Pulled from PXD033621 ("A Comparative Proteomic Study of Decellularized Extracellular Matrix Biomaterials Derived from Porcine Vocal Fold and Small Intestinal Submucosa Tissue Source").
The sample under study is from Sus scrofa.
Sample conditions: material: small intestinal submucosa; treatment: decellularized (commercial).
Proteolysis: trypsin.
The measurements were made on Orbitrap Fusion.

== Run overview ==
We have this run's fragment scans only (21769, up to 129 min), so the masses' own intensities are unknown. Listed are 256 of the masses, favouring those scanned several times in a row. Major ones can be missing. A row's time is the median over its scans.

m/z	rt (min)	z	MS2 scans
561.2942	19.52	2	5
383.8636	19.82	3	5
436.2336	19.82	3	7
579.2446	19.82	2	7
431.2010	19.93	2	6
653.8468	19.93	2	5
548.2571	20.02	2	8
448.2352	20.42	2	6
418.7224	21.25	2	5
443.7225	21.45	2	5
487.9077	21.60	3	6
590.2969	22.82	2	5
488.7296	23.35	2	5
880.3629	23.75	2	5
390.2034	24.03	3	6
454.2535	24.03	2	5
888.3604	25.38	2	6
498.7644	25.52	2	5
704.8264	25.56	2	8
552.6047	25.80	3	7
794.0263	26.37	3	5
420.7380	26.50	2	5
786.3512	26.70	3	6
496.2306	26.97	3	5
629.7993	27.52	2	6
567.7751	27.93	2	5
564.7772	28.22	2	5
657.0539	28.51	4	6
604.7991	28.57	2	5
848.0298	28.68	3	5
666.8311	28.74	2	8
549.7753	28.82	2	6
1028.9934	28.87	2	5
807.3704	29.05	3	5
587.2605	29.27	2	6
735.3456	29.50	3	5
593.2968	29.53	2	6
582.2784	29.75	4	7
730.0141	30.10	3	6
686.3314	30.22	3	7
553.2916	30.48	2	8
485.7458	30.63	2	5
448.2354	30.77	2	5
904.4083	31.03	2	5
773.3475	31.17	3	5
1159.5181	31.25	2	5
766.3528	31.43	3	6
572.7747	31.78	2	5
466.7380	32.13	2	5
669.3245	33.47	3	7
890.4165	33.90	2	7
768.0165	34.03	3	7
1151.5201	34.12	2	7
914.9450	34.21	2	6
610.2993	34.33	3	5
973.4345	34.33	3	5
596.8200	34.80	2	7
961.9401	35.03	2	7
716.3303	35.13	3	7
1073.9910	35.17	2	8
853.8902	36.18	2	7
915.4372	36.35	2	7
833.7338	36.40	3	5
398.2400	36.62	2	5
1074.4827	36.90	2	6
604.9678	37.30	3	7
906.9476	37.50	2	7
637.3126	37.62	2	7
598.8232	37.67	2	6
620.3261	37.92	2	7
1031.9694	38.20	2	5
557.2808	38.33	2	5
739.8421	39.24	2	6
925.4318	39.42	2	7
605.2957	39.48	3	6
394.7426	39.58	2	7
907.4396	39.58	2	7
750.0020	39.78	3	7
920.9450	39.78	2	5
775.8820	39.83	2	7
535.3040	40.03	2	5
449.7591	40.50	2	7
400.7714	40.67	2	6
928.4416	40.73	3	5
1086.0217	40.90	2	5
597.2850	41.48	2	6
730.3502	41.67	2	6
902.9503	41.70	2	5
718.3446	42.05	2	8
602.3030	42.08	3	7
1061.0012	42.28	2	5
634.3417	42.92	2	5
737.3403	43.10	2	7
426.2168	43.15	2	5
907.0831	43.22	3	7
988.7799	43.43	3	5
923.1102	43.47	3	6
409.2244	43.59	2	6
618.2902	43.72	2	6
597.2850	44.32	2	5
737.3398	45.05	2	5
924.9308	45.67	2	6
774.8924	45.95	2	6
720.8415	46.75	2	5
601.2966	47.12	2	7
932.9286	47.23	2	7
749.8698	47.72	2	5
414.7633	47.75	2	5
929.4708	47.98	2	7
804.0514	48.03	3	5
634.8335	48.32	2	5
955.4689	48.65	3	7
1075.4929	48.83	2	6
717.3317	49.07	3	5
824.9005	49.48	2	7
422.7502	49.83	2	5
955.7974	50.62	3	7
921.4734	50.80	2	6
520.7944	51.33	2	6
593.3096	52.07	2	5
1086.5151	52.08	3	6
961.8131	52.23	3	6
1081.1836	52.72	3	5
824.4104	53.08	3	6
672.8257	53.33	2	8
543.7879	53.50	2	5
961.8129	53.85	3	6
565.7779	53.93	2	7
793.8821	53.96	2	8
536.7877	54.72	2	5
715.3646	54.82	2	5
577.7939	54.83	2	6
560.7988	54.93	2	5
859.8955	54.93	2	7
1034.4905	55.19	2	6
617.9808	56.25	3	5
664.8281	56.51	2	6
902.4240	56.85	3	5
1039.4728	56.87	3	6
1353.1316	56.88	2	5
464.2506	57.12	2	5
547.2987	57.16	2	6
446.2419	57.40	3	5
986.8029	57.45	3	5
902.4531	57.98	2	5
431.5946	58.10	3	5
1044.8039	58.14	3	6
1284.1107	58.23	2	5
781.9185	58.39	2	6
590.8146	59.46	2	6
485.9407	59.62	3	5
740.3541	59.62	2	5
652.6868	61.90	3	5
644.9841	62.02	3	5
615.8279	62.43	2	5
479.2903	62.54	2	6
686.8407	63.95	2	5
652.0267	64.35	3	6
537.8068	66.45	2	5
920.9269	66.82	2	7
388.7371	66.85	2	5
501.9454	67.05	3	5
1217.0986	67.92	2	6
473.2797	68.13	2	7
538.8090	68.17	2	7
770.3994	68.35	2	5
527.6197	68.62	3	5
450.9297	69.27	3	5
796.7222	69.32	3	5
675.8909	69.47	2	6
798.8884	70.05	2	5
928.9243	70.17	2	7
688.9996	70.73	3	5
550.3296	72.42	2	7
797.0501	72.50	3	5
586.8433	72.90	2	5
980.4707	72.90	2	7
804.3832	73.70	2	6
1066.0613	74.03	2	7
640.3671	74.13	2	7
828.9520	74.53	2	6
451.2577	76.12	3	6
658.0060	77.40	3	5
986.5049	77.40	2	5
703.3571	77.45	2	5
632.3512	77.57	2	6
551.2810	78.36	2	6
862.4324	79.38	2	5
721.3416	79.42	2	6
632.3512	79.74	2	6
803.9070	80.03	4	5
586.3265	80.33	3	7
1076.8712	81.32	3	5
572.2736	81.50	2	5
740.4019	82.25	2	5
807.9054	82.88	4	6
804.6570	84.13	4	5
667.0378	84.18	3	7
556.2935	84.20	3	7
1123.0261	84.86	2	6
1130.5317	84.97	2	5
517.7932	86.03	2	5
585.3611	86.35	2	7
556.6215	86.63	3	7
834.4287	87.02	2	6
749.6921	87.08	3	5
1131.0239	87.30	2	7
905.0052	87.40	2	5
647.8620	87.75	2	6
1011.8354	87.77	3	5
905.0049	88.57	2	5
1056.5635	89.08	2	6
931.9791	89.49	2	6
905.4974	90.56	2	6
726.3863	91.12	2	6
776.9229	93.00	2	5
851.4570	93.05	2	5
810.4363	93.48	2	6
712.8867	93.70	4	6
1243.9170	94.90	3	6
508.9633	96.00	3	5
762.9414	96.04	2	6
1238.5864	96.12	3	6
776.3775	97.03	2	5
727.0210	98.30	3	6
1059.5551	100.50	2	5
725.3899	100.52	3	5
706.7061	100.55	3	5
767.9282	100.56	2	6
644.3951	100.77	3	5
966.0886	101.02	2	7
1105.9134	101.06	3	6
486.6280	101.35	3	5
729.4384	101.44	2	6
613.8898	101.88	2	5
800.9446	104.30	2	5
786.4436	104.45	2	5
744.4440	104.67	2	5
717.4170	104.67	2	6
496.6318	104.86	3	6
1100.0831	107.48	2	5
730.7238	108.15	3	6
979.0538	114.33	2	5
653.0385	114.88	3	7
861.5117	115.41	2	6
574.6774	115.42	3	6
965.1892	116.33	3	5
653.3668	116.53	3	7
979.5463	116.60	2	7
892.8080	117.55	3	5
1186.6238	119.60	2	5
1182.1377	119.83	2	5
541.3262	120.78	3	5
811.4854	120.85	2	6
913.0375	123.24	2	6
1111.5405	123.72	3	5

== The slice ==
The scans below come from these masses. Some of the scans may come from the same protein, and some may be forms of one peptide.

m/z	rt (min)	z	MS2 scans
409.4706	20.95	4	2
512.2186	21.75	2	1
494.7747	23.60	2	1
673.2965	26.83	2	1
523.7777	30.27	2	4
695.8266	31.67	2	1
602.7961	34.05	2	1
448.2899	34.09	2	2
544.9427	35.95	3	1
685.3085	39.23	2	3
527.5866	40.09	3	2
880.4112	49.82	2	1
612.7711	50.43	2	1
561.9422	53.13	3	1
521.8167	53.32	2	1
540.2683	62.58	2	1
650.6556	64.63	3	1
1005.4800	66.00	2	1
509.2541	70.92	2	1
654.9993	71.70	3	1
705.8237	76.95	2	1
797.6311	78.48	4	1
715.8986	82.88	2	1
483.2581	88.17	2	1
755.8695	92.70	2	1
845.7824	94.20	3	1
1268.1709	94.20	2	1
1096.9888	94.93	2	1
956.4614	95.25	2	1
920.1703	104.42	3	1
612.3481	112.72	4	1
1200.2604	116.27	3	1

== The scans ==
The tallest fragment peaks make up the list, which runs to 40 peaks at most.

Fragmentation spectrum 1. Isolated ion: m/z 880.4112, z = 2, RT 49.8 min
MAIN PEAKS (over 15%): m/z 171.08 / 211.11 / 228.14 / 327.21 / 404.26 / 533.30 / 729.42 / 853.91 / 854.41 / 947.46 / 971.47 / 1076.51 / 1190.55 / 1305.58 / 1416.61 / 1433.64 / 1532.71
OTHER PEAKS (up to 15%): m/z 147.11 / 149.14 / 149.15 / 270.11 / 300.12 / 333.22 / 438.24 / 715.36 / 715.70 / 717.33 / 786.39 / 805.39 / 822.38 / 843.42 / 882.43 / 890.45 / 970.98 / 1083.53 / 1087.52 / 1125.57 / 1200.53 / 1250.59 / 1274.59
Assigned peaks:
y1 147.11
y3 333.22
y4 404.26
y5 533.30
y7 729.42
y8 890.45
y9 947.46
y10 1076.51
y11 1190.55
y12 1305.58
y13 1433.64
y13^2 717.33
y14 1532.71
b2 228.14
b3 327.21
y13-17 1416.61
y15-17^2 822.38
b2-17 211.11
b4-17 438.24
Top hit: VQVQDNEGC(+58.01)PVEASVK (99%)
Protein: Filamin-A isoform 1 (A0A480K1P6)

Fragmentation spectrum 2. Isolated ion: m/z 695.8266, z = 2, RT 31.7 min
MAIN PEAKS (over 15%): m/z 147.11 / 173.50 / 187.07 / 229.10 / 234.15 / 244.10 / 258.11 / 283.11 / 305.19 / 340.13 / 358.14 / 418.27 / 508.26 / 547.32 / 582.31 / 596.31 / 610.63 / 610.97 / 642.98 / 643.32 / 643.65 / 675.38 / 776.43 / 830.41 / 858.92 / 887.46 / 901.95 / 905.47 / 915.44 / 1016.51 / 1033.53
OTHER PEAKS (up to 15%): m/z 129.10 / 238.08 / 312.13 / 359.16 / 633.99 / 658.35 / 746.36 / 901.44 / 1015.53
Assigned peaks:
y1 147.11
y2 234.15
y3 305.19
y4 418.27
y5 547.32
y6 675.38
y7 776.43
y8 905.47
y9 1033.53
b4 229.10
b5 358.14
y1-18 129.10
y6-17 658.35
y8-18 887.46
y9-18 1015.53
y9-17 1016.51
y9-18^2 508.26
b5-18 340.13
GE internal 187.07
GGE internal 244.10
EQ internal 258.11
QET internal 359.16
Top hit: GGGGEQETQELASK (99%)
Protein: Purine rich element binding protein B (A0A8D1J0V2)

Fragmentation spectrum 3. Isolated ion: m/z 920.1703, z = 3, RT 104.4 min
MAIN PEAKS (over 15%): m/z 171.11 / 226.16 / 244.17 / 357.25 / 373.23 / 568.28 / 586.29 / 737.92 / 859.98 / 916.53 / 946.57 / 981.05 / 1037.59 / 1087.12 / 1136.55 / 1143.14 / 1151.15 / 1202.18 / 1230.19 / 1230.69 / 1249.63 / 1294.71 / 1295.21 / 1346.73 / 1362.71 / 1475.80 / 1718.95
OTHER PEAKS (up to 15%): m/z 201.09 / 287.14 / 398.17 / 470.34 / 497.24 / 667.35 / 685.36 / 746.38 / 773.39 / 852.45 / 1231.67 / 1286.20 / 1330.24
Assigned peaks:
y2 244.17
y3 357.25
y4 470.34
y8 946.57
y12 1346.73
y13^2 737.92
y15 1718.95
y15^2 859.98
y16^2 916.53
y17^2 981.05
y18^2 1037.59
y19^2 1087.12
y20^2 1151.15
y22^2 1230.19
y23^2 1294.71
y24^2 1330.24
b2 171.11
b6 586.29
b7 685.36
y2-18 226.16
y23-17^2 1286.20
b6-18 568.28
b7-18 667.35
AE internal 201.09
GTQ internal 287.14
PFK internal 373.23
y22^2 M+1 1230.69
y23^2 M+1 1295.21
Top hit: VAEGTQVLELPFKGDDITM(+31.99)VLILPK (85%)
Protein: Antithrombin-III (A0A8D1U2U1)

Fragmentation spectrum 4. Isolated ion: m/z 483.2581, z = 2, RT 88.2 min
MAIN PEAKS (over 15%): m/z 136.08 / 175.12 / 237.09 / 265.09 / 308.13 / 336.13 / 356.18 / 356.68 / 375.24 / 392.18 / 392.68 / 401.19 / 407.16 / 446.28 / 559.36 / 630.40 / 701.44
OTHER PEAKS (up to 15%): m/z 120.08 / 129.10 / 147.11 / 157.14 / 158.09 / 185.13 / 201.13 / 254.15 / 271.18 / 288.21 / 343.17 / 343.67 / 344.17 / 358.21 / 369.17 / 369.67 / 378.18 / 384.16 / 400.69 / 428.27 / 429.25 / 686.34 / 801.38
Assigned peaks:
y1 175.12
y2 288.21
y3 375.24
y4 446.28
y5 559.36
y6 630.40
y7 701.44
b2 265.09
b3 336.13
b4 407.16
y1-17 158.09
y2-17 271.18
y3-17 358.21
y4-18 428.27
y4-17 429.25
a2 237.09
a3 308.13
LA-28 internal 157.14
LA internal 185.13
SL internal 201.13
Top hit: C(+47.98)LAALASLR (85%)
Protein: Interleukin enhancer binding factor 3 (ILF3, A0A8D1N1Q8)

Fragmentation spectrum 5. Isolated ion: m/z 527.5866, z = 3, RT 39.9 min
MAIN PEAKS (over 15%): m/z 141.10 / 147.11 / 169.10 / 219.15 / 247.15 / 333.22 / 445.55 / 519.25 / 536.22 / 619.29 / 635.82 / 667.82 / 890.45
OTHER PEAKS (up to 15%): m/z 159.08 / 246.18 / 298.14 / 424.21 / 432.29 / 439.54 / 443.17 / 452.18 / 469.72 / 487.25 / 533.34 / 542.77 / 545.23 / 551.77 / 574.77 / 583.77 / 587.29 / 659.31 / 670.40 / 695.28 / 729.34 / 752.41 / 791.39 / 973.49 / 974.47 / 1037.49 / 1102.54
Assigned peaks:
y1 147.11
y2 246.18
y3 333.22
y4 432.29
y5 533.34
y6 670.40
y8 890.45
y9 1037.49
y9^2 519.25
y10^2 583.77
y11^2 619.29
y12^2 667.82
y12^3 445.55
b2 247.15
y9-64 973.49
y9-64^2 487.25
y10-64 1102.54
y10-64^2 551.77
y10-18^2 574.77
y11-64^2 587.29
y12-64^2 635.82
a2 219.15
PA-28 internal 141.10
PA internal 169.10
PAE internal 298.14
Top hit: FVPAEM(+15.99)GM(+31.99)HTVSVK (85%)
Protein: Filamin-A isoform 1 (A0A480K1P6)

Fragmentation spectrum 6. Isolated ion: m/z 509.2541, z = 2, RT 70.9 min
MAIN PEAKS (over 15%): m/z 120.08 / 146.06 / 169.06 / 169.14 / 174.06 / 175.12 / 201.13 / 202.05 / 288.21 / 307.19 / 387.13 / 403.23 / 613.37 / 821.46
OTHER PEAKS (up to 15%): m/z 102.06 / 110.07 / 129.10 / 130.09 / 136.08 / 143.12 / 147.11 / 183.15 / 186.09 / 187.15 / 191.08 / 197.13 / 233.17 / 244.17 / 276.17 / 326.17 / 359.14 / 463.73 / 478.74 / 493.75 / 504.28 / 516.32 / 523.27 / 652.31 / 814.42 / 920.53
Assigned peaks:
y1 175.12
y2 288.21
y3 403.23
y4 516.32
y5 613.37
y5^2 307.19
y6-17 814.42
b2-18 169.06
b3-18 387.13
a1 102.06
PLD internal 326.17
Top hit: EGW(+31.99)PLDIR (90%)
Protein: Aconitate hydratase, mitochondrial (ACO2, P16276)

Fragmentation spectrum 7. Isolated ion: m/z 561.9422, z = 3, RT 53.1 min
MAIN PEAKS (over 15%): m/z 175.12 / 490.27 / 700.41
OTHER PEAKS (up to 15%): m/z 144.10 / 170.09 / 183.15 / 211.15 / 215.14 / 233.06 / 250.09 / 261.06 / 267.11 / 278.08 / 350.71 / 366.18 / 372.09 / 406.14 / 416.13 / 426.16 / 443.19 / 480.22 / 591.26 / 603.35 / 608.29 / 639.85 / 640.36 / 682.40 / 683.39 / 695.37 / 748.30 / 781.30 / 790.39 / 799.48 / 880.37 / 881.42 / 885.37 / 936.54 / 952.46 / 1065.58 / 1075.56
Assigned peaks:
y1 175.12
y4 490.27
y5 603.35
y6 700.41
y6^2 350.71
y7 799.48
y8 936.54
y9 1065.58
y11^2 639.85
b2 278.08
b3 406.14
b6 748.30
b7 885.37
b7^2 443.19
y6-18 682.40
y6-17 683.39
y12-17^2 695.37
b2-17 261.06
a2 250.09
PL-28 internal 183.15
PL internal 211.15
EH internal 267.11
VEH internal 366.18
NVEH internal 480.22
y11^2 M+1 640.36
Top hit: NM(+31.99)QNVEHVPLSLDR (90%)
Protein: Proteasome subunit beta (A0A480LMY7)

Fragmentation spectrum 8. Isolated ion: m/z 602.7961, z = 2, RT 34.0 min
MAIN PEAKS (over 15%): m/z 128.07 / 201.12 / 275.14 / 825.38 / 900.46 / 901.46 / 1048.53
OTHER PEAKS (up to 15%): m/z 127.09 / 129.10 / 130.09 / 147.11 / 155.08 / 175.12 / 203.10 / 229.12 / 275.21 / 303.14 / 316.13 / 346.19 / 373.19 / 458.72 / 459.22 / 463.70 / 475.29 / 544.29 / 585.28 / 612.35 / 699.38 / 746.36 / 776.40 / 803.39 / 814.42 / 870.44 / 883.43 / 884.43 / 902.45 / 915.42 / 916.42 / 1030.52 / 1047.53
Assigned peaks:
y1 147.11
y2 275.21
y6 776.40
b2 229.12
y1-18 129.10
y1-17 130.09
a2 201.12
Top hit: DLAEDAPW(+31.99)KK (35%)
Protein: Filamin-A isoform 1 (A0A480K1P6), if the peptide is right

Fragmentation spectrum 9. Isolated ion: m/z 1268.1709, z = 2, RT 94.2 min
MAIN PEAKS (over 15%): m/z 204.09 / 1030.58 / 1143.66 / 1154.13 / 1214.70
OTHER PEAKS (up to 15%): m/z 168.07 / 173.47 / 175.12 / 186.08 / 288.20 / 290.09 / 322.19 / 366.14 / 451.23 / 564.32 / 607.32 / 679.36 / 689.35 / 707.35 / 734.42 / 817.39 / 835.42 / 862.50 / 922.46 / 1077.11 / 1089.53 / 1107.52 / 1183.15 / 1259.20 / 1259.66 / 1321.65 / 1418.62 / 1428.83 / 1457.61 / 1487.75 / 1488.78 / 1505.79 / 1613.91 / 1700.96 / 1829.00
Assigned peaks:
y1 175.12
y2 322.19
y3 451.23
y4 564.32
y6 734.42
y9 1030.58
y10 1143.66
y11 1214.70
y13 1428.83
y15 1613.91
y16 1700.96
y17 1829.00
y21^2 1077.11
y23^2 1154.13
b10 707.35
b11 835.42
b12 922.46
b14 1107.52
b16 1321.65
b18 1505.79
b10-18 689.35
b11-18 817.39
b14-18 1089.53
b18-17 1488.78
a10 679.36
prec-17^2 1259.66
Top hit: GGGGPGPGGLQSGQTIALPAQGLIEFR (99%)
Protein: Purine rich element binding protein B (A0A8D1J0V2)

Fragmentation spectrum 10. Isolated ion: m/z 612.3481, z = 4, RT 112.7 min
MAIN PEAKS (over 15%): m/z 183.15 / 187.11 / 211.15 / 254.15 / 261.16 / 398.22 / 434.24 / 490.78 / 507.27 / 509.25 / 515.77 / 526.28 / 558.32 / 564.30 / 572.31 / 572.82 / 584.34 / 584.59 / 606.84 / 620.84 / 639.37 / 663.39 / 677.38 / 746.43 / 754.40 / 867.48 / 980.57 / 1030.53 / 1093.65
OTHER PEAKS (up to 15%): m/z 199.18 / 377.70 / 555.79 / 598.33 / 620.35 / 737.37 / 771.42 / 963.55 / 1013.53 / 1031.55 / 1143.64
Assigned peaks:
y2 261.16
y3 398.22
y4 526.28
y5 639.37
y6 754.40
y6^2 377.70
y7 867.48
y7^2 434.24
y8 980.57
y8^2 490.78
y9 1093.65
b2 211.15
b11^2 620.84
b12^2 677.38
y4-17 509.25
y6-17 737.37
y8-17 963.55
a2 183.15
PGV internal 254.15
Top hit: IPPGVFSK(+58.01)LENLLLLDLQHNK (65%)
Protein: Proline and arginine rich end leucine rich repeat protein (PRELP, A0A8D0N186), if the peptide is right

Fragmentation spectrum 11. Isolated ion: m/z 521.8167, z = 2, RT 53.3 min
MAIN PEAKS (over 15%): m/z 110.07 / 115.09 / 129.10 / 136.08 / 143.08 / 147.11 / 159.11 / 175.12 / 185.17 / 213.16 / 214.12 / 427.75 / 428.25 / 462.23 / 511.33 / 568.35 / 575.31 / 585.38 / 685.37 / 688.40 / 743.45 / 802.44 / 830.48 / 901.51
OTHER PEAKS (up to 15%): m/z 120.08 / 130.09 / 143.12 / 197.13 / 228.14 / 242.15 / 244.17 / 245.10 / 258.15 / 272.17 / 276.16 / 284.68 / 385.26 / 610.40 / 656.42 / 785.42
Assigned peaks:
y1 175.12
y2 272.17
y3 385.26
y5 585.38
y6 656.42
y7 743.45
y8 830.48
b2 213.16
y5-17 568.35
y5-17^2 284.68
a2 185.17
Top hit: VLSSATVLPR (99%)
Protein: Paralemmin-1 (PALM, Q2MJV8)

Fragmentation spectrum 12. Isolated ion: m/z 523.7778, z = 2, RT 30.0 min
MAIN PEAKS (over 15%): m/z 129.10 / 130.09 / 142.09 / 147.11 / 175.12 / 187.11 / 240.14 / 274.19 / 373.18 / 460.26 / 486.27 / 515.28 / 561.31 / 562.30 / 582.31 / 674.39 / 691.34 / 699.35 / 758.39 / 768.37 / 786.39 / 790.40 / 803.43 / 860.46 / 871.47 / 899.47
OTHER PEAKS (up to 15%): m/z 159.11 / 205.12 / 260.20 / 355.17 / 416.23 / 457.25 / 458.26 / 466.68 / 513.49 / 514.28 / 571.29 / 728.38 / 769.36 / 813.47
Assigned peaks:
y1 175.12
y2 274.19
y4 460.26
y5 561.31
y6 674.39
y7 803.43
y8 860.46
b3 373.18
b4 486.27
b3-18 355.17
a1 159.11
a4 458.26
Top hit: K(+58.01)GEITGEVR (55%); alternatively K(+58.01)GELTGEVR (20%)
Protein: Filamin-A isoform 1 (A0A480K1P6), if the peptide is right

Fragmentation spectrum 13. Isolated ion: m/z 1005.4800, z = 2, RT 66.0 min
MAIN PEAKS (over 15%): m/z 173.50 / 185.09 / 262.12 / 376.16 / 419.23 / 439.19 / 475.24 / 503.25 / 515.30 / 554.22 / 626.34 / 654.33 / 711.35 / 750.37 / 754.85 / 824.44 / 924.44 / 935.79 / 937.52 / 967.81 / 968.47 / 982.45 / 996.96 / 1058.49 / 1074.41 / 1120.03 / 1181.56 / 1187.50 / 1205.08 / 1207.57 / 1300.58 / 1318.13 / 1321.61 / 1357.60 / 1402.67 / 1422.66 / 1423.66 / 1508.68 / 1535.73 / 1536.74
Assigned peaks:
y4 419.23
y9 982.45
y11 1207.57
y12 1321.61
y13 1422.66
y14 1535.73
b2 262.12
b3 376.16
b4 475.24
y13 M+1 1423.66
y14 M+1 1536.74
Top hit: FNNVITNPQGDYDINTGK (90%)
Protein: Complement C1q C chain (C1QC, A0A286ZSJ7)

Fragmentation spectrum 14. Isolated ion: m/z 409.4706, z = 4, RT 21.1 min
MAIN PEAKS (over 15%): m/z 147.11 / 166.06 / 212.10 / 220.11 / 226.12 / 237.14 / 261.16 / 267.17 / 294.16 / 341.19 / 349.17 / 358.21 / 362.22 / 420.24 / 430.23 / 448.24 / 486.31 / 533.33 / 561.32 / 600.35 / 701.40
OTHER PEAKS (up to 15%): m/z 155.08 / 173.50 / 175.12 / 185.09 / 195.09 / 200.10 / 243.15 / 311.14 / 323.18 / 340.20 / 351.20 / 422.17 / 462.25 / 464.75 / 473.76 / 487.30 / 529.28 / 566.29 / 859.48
Assigned peaks:
y1 147.11
y2 261.16
y3 358.21
y4 486.31
y5 600.35
y6 701.40
y6^2 351.20
y8 859.48
y8^2 430.23
y9^2 473.76
b2 237.14
b3 294.16
b5 448.24
b6 561.32
y2-18 243.15
y3-18 340.20
y3-17 341.19
y9-18^2 464.75
y10-17^2 529.28
b12-18^2 566.29
a5 420.24
a6 533.33
GP internal 155.08
HG internal 195.09
PN internal 212.10
HGPG internal 349.17
Top hit: VHGPGLQSGTTNKPNK (99%)
Protein: Filamin-A isoform 1 (A0A480K1P6)

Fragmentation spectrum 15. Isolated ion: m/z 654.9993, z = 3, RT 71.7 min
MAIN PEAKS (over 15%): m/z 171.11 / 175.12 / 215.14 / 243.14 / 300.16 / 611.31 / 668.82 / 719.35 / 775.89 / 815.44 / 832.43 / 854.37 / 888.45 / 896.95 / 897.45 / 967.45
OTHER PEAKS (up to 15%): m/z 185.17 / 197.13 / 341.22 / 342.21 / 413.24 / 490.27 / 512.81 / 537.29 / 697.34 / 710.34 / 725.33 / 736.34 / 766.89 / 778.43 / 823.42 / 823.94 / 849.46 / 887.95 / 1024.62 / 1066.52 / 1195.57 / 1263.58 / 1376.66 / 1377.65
Assigned peaks:
y1 175.12
y4 490.27
y7 815.44
y10^2 611.31
y11^2 668.82
y12^2 719.35
y13^2 775.89
y14^2 832.43
y15^2 896.95
b2 171.11
b3 300.16
b4 413.24
y12-18^2 710.34
y13-18^2 766.89
y14-18^2 823.42
y15-18^2 887.95
PV internal 197.13
LT internal 215.14
IE internal 243.14
VEL internal 342.21
y15^2 M+1 897.45
Top hit: GIEILTDM(+31.99)SRPVELSDR (85%)
Protein: T-complex protein 1 subunit delta (CCT4, A0A8D0WWU0)

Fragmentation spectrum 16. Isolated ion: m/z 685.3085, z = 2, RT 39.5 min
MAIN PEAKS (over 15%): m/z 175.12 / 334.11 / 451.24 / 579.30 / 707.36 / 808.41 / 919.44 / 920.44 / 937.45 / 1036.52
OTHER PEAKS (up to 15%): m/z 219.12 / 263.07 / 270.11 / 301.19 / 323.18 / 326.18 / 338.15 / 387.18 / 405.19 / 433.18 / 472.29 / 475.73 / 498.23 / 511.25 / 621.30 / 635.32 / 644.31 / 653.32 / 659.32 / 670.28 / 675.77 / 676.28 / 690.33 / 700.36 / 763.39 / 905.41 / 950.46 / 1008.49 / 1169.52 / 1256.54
Assigned peaks:
y1 175.12
y2 338.15
y3 451.24
y4 579.30
y5 707.36
y6 808.41
y7 937.45
y8 1036.52
b3 334.11
b4 433.18
y5-17 690.33
y7-18 919.44
b3-64 270.11
b5-64 498.23
a4 405.19
prec-64^2 653.32
DM(+15.99) internal 263.07
y7-18 M+1 920.44
Top hit: ADM(+15.99)VETQQLM(+31.99)R (90%)
Protein: EH domain containing 2 (EHD2, A0A8D0QZ29)

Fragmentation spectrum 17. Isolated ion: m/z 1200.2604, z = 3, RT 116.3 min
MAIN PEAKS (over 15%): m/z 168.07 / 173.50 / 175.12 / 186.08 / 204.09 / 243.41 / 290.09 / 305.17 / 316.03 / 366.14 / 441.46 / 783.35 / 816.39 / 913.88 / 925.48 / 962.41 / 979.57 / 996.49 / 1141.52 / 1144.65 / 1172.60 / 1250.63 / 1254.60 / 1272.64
Assigned peaks: none
Top hit: unassigned

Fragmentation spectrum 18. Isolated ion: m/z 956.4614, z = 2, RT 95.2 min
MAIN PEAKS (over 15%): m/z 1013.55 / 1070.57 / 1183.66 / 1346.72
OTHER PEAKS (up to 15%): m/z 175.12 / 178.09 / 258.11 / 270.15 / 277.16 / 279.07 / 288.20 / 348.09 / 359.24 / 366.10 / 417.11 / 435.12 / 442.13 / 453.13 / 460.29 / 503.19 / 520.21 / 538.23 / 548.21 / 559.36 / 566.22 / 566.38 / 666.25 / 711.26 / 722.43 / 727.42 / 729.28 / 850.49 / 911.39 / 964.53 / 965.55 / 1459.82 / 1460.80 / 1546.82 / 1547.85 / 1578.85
Assigned peaks:
y1 175.12
y2 288.20
y3 359.24
y4 460.29
y5 559.36
y6 722.43
y7 850.49
y8 1013.55
y9 1070.57
y10 1183.66
y11 1346.72
y12 1459.82
b2 279.07
b3 366.10
b4 453.13
b5 566.22
b6 729.28
b3-18 348.09
b4-18 435.12
b5-18 548.21
a5 538.23
LY internal 277.16
Top hit: M(+31.99)DSSLYLGYQYVTALR (85%)
Protein: Serotransferrin (TF, P09571)

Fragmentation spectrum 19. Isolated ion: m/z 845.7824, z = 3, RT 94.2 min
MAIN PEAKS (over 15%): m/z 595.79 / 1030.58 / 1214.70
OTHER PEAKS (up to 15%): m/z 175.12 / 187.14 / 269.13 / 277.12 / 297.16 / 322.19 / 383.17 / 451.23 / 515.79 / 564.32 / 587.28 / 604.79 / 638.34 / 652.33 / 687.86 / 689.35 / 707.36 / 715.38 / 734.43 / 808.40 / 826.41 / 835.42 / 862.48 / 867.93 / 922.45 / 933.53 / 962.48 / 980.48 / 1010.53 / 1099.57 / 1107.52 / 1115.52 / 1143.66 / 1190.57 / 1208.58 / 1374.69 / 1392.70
Same neutral mass as scan 9, in a different charge state and at about the same time. Shared peaks include that scan's y1, y2, y3, y4, y6, y9, y10 and y11.
Assigned peaks:
y1 175.12
y2 322.19
y3 451.23
y4 564.32
y6 734.43
y7 862.48
y8 933.53
y9 1030.58
y9^2 515.79
y10 1143.66
y11 1214.70
b6 383.17
b10 707.36
b11 835.42
b12 922.45
b14 1107.52
b15 1208.58
b17 1392.70
b10-18 689.35
b15-18 1190.57
b17-18 1374.69
GGGP internal 269.13
PAQ internal 297.16
Top hit: GGGGPGPGGLQSGQTIALPAQGLIEFR (99%)
Protein: Purine rich element binding protein B (A0A8D1J0V2)

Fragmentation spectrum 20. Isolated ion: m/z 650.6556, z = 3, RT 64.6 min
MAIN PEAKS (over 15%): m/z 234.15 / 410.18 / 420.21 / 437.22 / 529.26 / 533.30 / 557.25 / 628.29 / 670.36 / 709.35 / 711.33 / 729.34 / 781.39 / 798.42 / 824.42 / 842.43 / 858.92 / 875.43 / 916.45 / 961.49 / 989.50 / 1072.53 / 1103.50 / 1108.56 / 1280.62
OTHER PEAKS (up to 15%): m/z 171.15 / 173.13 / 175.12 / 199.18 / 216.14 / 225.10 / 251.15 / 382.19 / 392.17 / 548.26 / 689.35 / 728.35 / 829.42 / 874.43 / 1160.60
Assigned peaks:
y2 234.15
y4 420.21
y5 533.30
y6 670.36
y7 798.42
y8 961.49
y9 1108.56
b4 410.18
b5 557.25
b6 628.29
b7 729.34
b8 842.43
b9 989.50
b11 1280.62
b12^2 709.35
b15^2 858.92
y2-18 216.14
y7-17 781.39
b4-18 392.17
b7-18 711.33
b8-18 824.42
a4 382.19
a5 529.26
SH internal 225.10
HL internal 251.15
HLAD internal 437.22
Top hit: ANSHFATIFYQHLADSK (99%)
Protein: Antithrombin-III (A0A8D1U2U1)

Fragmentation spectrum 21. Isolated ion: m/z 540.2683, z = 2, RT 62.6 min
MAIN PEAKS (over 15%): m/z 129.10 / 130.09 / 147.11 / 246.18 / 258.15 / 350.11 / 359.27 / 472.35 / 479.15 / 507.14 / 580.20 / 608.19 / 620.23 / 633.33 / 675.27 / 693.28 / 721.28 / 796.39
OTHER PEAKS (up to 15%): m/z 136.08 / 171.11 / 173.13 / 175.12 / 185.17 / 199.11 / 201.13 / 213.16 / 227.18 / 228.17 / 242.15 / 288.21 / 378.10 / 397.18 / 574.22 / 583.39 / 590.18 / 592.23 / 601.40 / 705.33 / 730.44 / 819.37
Assigned peaks:
y1 147.11
y2 246.18
y3 359.27
y4 472.35
y5 601.40
y6 730.44
b2 199.11
b3 350.11
b4 479.15
b5 608.19
b6 721.28
y1-18 129.10
y1-17 130.09
y2-18 228.17
y5-18 583.39
b5-18 590.18
a2 171.11
a5 580.20
a6 693.28
LV-28 internal 185.17
LV internal 213.16
IL internal 227.18
PC(+47.98)E internal 378.10
PC(+47.98)EE internal 507.14
PC(+47.98)EEI internal 620.23
Top hit: TPC(+47.98)EEILVK (85%)
Protein: Filamin-A isoform 1 (A0A480K1P6)

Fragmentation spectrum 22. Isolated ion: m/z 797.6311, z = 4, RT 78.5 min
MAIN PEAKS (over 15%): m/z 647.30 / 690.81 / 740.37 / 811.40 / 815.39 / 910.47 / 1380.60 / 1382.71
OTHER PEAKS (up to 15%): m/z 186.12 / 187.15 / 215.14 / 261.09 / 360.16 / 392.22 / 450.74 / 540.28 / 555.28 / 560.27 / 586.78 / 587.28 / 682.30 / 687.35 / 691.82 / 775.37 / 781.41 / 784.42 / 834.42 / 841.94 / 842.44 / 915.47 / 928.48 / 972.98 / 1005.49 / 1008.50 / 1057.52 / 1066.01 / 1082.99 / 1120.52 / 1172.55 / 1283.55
Assigned peaks:
y4 392.22
y5 555.28
y7 740.37
y8 811.40
y9 910.47
y13 1382.71
y15^2 784.42
y16^2 841.94
y17^2 915.47
y18^2 972.98
y19^2 1008.50
y20^2 1066.01
b5 560.27
b6 647.30
b8 815.39
b9 928.48
b10 1057.52
b11 1172.55
b11^2 586.78
b20^2 1082.99
y2-18 186.12
PM(+31.99) internal 261.09
PM(+31.99)V internal 360.16
b11^2 M+1 587.28
y16^2 M+1 842.44
Top hit: FGAFHSPALEDADFDGKPM(+31.99)VLVAGQYSTGK (85%)
Protein: EH domain containing 2 (EHD2, A0A8D0QZ29)

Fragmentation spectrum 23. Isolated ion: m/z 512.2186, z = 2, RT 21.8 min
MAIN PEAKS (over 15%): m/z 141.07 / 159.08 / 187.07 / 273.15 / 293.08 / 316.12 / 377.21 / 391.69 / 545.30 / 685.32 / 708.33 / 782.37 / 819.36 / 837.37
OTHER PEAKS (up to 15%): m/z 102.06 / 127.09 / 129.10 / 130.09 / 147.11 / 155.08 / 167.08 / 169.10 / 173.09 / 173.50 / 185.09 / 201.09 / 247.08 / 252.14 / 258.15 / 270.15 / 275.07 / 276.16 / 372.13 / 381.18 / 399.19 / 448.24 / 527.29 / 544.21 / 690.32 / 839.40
Assigned peaks:
y1 147.11
y2 276.16
y3 377.21
y4 448.24
y5 545.30
y5^2 273.15
y6 708.33
y7 837.37
b2 187.07
b3 316.12
y1-18 129.10
y1-17 130.09
y2-18 258.15
y5-18 527.29
y6-18 690.32
y7-18 819.36
a2 159.08
AT-18 internal 155.08
PA internal 169.10
AT internal 173.09
AE internal 201.09
PAT-18 internal 252.14
PAT internal 270.15
EM(+31.99)-18 internal 275.07
EM(+31.99) internal 293.08
PATE internal 399.19
imm. E 102.06
Top hit: DAEM(+31.99)PATEK (90%)
Protein: Filamin-A isoform 1 (A0A480K1P6)

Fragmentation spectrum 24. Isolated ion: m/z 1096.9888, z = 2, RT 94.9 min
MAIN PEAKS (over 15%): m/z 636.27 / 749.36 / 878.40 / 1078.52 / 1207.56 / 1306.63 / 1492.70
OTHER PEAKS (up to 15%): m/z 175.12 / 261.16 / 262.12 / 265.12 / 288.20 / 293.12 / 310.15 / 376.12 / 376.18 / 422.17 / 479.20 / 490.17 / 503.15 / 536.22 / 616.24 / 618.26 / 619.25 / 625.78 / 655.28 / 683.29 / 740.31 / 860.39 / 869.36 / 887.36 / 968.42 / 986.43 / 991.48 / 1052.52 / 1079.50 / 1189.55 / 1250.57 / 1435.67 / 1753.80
Assigned peaks:
y2 261.16
y3 376.18
y5 636.27
y6 749.36
y7 878.40
y8 991.48
y9 1078.52
y10 1207.56
y11 1306.63
y12 1435.67
y13 1492.70
y16 1753.80
b2 293.12
b8 887.36
b9 986.43
y5-18 618.26
y5-17 619.25
y7-18 860.39
y10-18 1189.55
b3-18 422.17
b4-18 479.20
b5-18 536.22
b6-18 683.29
b7-18 740.31
b8-18 869.36
b9-18 968.42
a2 265.12
FGG internal 262.12
PM(+31.99)D internal 376.12
Top hit: EYFGGFGEVESIELPM(+31.99)DNK (85%)
Protein: Heterogeneous nuclear ribonucleoprotein D0 (HNRNPD, A0A8D1DH00)

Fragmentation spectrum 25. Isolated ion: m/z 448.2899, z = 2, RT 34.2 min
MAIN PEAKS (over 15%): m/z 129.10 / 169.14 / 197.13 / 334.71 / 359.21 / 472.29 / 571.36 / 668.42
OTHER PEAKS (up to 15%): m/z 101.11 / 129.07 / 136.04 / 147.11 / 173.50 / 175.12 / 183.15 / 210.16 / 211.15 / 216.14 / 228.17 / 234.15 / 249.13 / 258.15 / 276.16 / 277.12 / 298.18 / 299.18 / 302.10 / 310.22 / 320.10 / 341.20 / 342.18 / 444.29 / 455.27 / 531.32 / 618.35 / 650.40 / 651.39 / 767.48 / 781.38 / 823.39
Assigned peaks:
y1 175.12
y3 359.21
y4 472.29
y5 571.36
y6 668.42
y6^2 334.71
y7 767.48
b2 228.17
y3-18 341.20
y3-17 342.18
y4-17 455.27
y6-18 650.40
y6-17 651.39
b2-18 210.16
b2-17 211.15
a1 101.11
VP-28 internal 169.14
VP internal 197.13
IPS internal 298.18
PVI internal 310.22
Top hit: KVPVIPSR (99%)
Protein: Proline and arginine rich end leucine rich repeat protein (PRELP, A0A8D0N186)

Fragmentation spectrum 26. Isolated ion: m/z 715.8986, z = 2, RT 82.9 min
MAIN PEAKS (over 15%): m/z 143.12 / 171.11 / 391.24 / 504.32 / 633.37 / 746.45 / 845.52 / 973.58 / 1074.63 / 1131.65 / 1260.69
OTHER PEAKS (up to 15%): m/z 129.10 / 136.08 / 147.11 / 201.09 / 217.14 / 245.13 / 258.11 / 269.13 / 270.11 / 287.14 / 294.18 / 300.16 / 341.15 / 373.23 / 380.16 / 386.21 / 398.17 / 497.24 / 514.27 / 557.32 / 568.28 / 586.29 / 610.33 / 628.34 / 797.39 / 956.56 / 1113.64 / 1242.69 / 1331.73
Against scan 3, this peptide measures about 1327.71 Da lighter. Shared peaks include that scan's b2 and b6. Moved by the same mass: scan 3's y15 to 391.24 (y3 here).
Assigned peaks:
y1 147.11
y2 294.18
y3 391.24
y4 504.32
y5 633.37
y6 746.45
y7 845.52
y8 973.58
y9 1074.63
y10 1131.65
y11 1260.69
y12 1331.73
b2 171.11
b3 300.16
b6 586.29
y1-18 129.10
y3-18 373.23
y8-17 956.56
y10-18 1113.64
y10-18^2 557.32
y11-18 1242.69
b6-18 568.28
a2 143.12
AE internal 201.09
PF-28 internal 217.14
PF internal 245.13
AEG internal 258.11
GTQ-18 internal 269.13
GTQ internal 287.14
GTQV internal 386.21
Top hit: VAEGTQVLELPFK (99%)
Protein: Antithrombin-III (A0A8D1U2U1)

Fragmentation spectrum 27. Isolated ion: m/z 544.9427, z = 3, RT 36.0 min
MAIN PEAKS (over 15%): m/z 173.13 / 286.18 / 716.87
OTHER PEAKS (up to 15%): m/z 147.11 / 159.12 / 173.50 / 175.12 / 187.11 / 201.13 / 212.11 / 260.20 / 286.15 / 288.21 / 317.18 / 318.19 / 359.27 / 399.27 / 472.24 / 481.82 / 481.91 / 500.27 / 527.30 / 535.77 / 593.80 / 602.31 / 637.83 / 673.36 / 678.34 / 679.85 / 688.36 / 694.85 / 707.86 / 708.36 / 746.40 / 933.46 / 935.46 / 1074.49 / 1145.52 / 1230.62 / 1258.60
Assigned peaks:
y1 175.12
y2 288.21
y7 673.36
y9 933.46
y11^2 602.31
y12^2 637.83
y13^2 688.36
y14^2 716.87
b2 201.13
b12 1145.52
y5-18 527.30
y11-17^2 593.80
y14-18^2 707.86
y14-17^2 708.36
b11-18^2 535.77
a2 173.13
Top hit: SIGTANRP(+15.99)M(+15.99)GAGEALR (85%)
Protein: Interleukin enhancer binding factor 3 (ILF3, A0A8D1N1Q8)

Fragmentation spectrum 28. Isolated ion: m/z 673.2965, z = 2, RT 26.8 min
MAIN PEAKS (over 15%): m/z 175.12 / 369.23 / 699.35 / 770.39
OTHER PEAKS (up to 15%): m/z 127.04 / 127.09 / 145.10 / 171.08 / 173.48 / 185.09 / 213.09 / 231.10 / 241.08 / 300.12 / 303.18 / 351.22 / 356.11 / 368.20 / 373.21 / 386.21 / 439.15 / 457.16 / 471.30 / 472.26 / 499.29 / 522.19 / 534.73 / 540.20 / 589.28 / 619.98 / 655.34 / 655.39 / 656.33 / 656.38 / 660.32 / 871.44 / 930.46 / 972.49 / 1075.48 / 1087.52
Assigned peaks:
y1 175.12
y3 369.23
y7 699.35
y8 770.39
y9 871.44
y10 972.49
y11 1087.52
y3-18 351.22
b2-18 241.08
b3-18 356.11
b4-18 457.16
a2 231.10
DP-28 internal 185.09
DP internal 213.09
Top hit: EEDTTAGTGDPPR (99%)
Protein: Ubiquitin carboxyl-terminal hydrolase 5 (USP5, A0A8D0WW96)

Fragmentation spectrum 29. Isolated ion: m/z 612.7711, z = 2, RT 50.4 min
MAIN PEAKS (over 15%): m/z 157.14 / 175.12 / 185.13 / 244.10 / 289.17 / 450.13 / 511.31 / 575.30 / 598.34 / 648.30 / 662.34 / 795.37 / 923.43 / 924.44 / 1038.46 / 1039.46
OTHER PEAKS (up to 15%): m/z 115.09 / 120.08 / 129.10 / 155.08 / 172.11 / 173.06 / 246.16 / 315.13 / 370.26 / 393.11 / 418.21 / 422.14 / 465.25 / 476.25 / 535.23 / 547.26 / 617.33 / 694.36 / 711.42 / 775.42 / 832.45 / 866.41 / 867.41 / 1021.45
Assigned peaks:
y1 175.12
y5 575.30
y6 662.34
y7 775.42
y8 832.45
y9^2 465.25
b4 393.11
b5 450.13
a5 422.14
Top hit: C(+47.98)SGPGLSP(+15.99)GMVR (80%); alternatively C(+47.98)SGPGLSPGM(+15.99)VR (10%)
Protein: Filamin-A isoform 1 (A0A480K1P6)

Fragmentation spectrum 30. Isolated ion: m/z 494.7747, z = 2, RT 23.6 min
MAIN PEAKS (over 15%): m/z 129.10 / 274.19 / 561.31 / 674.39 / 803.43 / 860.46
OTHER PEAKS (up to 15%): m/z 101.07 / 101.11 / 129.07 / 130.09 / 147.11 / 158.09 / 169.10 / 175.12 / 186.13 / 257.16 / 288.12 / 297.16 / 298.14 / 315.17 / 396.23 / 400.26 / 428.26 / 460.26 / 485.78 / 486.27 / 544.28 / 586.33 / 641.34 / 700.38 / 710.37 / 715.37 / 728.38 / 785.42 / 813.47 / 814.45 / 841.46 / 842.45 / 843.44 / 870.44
Assigned peaks:
y1 175.12
y2 274.19
y4 460.26
y5 561.31
y6 674.39
y7 803.43
y8 860.46
b2 186.13
b3 315.17
b4 428.26
b6 586.33
b7 715.37
y1-17 158.09
y2-17 257.16
y5-17 544.28
y7-18 785.42
y8-18 842.45
b2-17 169.10
b3-18 297.16
b3-17 298.14
a1 101.11
a4 400.26
prec-18^2 485.78
prec-17^2 486.27
TGE internal 288.12
Top hit: KGEITGEVR (50%); alternatively KGELTGEVR (50%)
Protein: Filamin-A isoform 1 (A0A480K1P6)

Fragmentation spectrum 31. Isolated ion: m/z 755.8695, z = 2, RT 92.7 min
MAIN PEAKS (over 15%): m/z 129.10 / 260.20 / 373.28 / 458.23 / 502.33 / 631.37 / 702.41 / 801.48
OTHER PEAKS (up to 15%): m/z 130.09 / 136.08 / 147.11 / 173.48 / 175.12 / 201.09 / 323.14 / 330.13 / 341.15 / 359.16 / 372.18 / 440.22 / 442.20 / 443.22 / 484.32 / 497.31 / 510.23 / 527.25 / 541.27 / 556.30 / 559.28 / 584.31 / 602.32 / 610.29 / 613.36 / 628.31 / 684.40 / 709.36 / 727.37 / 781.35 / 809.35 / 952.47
Assigned peaks:
y1 147.11
y2 260.20
y3 373.28
y4 502.33
y5 631.37
y6 702.41
y7 801.48
y8 952.47
b3 359.16
b4 458.23
b5 559.28
b7 809.35
y1-18 129.10
y1-17 130.09
y4-18 484.32
y5-18 613.36
y6-18 684.40
b3-18 341.15
b4-18 440.22
b5-18 541.27
a7 781.35
AE internal 201.09
AEE internal 330.13
EEL internal 372.18
AEEL internal 443.22
Top hit: DDKVTC(+47.98)VAEELLK (90%)
Protein: Serotransferrin (TF, P09571)

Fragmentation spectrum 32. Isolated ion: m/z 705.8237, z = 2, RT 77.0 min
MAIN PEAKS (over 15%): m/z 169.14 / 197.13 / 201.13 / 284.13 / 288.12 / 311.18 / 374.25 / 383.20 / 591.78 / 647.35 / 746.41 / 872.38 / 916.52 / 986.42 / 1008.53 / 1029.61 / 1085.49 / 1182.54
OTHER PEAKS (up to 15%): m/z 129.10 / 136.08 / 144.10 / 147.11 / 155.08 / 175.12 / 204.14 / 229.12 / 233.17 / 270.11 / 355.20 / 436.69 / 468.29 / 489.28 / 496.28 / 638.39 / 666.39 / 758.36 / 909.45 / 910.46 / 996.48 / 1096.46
Assigned peaks:
y1 175.12
y6 872.38
y6^2 436.69
y7 986.42
y8 1085.49
y9 1182.54
y9^2 591.78
b2 229.12
a2 201.13
PV-28 internal 169.14
PV internal 197.13
PVN internal 311.18
imm. Y 136.08
Top hit: DIPVNPM(+31.99)C(+58.01)IYR (85%)
Protein: Antithrombin-III (A0A8D1U2U1)

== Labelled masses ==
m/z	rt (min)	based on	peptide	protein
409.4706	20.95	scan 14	VHGPGLQSGTTNKPNK	Filamin-A isoform 1 (A0A480K1P6)
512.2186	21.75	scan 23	DAEM(+31.99)PATEK	Filamin-A isoform 1 (A0A480K1P6)
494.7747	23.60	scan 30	KGEITGEVR (I or L uncertain)	Filamin-A isoform 1 (A0A480K1P6)
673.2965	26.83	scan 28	EEDTTAGTGDPPR	USP5
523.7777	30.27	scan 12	K(+58.01)GEITGEVR (uncertain)	Filamin-A isoform 1 (A0A480K1P6), if the peptide is right
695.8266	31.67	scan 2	GGGGEQETQELASK	Purine rich element binding protein B (A0A8D1J0V2)
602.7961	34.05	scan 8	DLAEDAPW(+31.99)KK (only a guess)	Filamin-A isoform 1 (A0A480K1P6), if the peptide is right
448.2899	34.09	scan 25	KVPVIPSR	PRELP
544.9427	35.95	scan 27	SIGTANRP(+15.99)M(+15.99)GAGEALR	ILF3
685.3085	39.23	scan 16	ADM(+15.99)VETQQLM(+31.99)R	EHD2
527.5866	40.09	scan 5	FVPAEM(+15.99)GM(+31.99)HTVSVK	Filamin-A isoform 1 (A0A480K1P6)
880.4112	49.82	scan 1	VQVQDNEGC(+58.01)PVEASVK	Filamin-A isoform 1 (A0A480K1P6)
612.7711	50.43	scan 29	C(+47.98)SGPGLSP(+15.99)GMVR (site uncertain)	Filamin-A isoform 1 (A0A480K1P6)
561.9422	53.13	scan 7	NM(+31.99)QNVEHVPLSLDR	Proteasome subunit beta (A0A480LMY7)
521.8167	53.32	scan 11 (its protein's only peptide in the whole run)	VLSSATVLPR	PALM (rests on one peptide)
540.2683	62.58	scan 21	TPC(+47.98)EEILVK	Filamin-A isoform 1 (A0A480K1P6)
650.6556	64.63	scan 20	ANSHFATIFYQHLADSK	Antithrombin-III (A0A8D1U2U1)
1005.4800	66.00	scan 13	FNNVITNPQGDYDINTGK	C1QC
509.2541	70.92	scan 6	EGW(+31.99)PLDIR	ACO2
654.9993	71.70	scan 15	GIEILTDM(+31.99)SRPVELSDR	CCT4
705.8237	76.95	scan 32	DIPVNPM(+31.99)C(+58.01)IYR	Antithrombin-III (A0A8D1U2U1)
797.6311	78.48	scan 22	FGAFHSPALEDADFDGKPM(+31.99)VLVAGQYSTGK	EHD2
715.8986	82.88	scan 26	VAEGTQVLELPFK	Antithrombin-III (A0A8D1U2U1)
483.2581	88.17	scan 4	C(+47.98)LAALASLR	ILF3
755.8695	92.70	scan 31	DDKVTC(+47.98)VAEELLK	TF
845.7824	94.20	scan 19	GGGGPGPGGLQSGQTIALPAQGLIEFR	Purine rich element binding protein B (A0A8D1J0V2)
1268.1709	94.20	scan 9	GGGGPGPGGLQSGQTIALPAQGLIEFR	Purine rich element binding protein B (A0A8D1J0V2)
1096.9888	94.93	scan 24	EYFGGFGEVESIELPM(+31.99)DNK	HNRNPD
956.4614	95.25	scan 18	M(+31.99)DSSLYLGYQYVTALR	TF
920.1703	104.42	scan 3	VAEGTQVLELPFKGDDITM(+31.99)VLILPK	Antithrombin-III (A0A8D1U2U1)
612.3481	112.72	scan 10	IPPGVFSK(+58.01)LENLLLLDLQHNK (uncertain)	PRELP, if the peptide is right
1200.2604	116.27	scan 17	unknown	-

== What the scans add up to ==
- Scans 1, 5, 14, 21, 23, 29 and 30: 7 peptides of Filamin-A isoform 1 (A0A480K1P6). These scans cover residues 25-33, 709-724, 1360-1375, 1453-1464, 1793-1801, 2194-2207 and 2591-2599 of its 2639 residues. Scans 8 and 12 may belong here too.
- Scans 2, 9 and 19: 2 peptides of Purine rich element binding protein B (A0A8D1J0V2). These scans cover residues 28-41 and 159-185 of its 309 residues.
- Scans 3, 20, 26 and 32: 4 peptides of Antithrombin-III (A0A8D1U2U1). These scans cover residues 56-66, 96-112 and 305-329 of its 472 residues.
- Scans 4 and 27: 2 peptides of Interleukin enhancer binding factor 3 (ILF3, A0A8D1N1Q8). These scans cover residues 203-211 and 258-273 of its 929 residues.
- Scans 16 and 22: 2 peptides of EH domain containing 2 (EHD2, A0A8D0QZ29). These scans cover residues 42-71 and 221-231 of its 543 residues.
- Scans 18 and 31: 2 peptides of Serotransferrin (TF, P09571). These scans cover residues 313-328 and 600-612 of its 696 residues.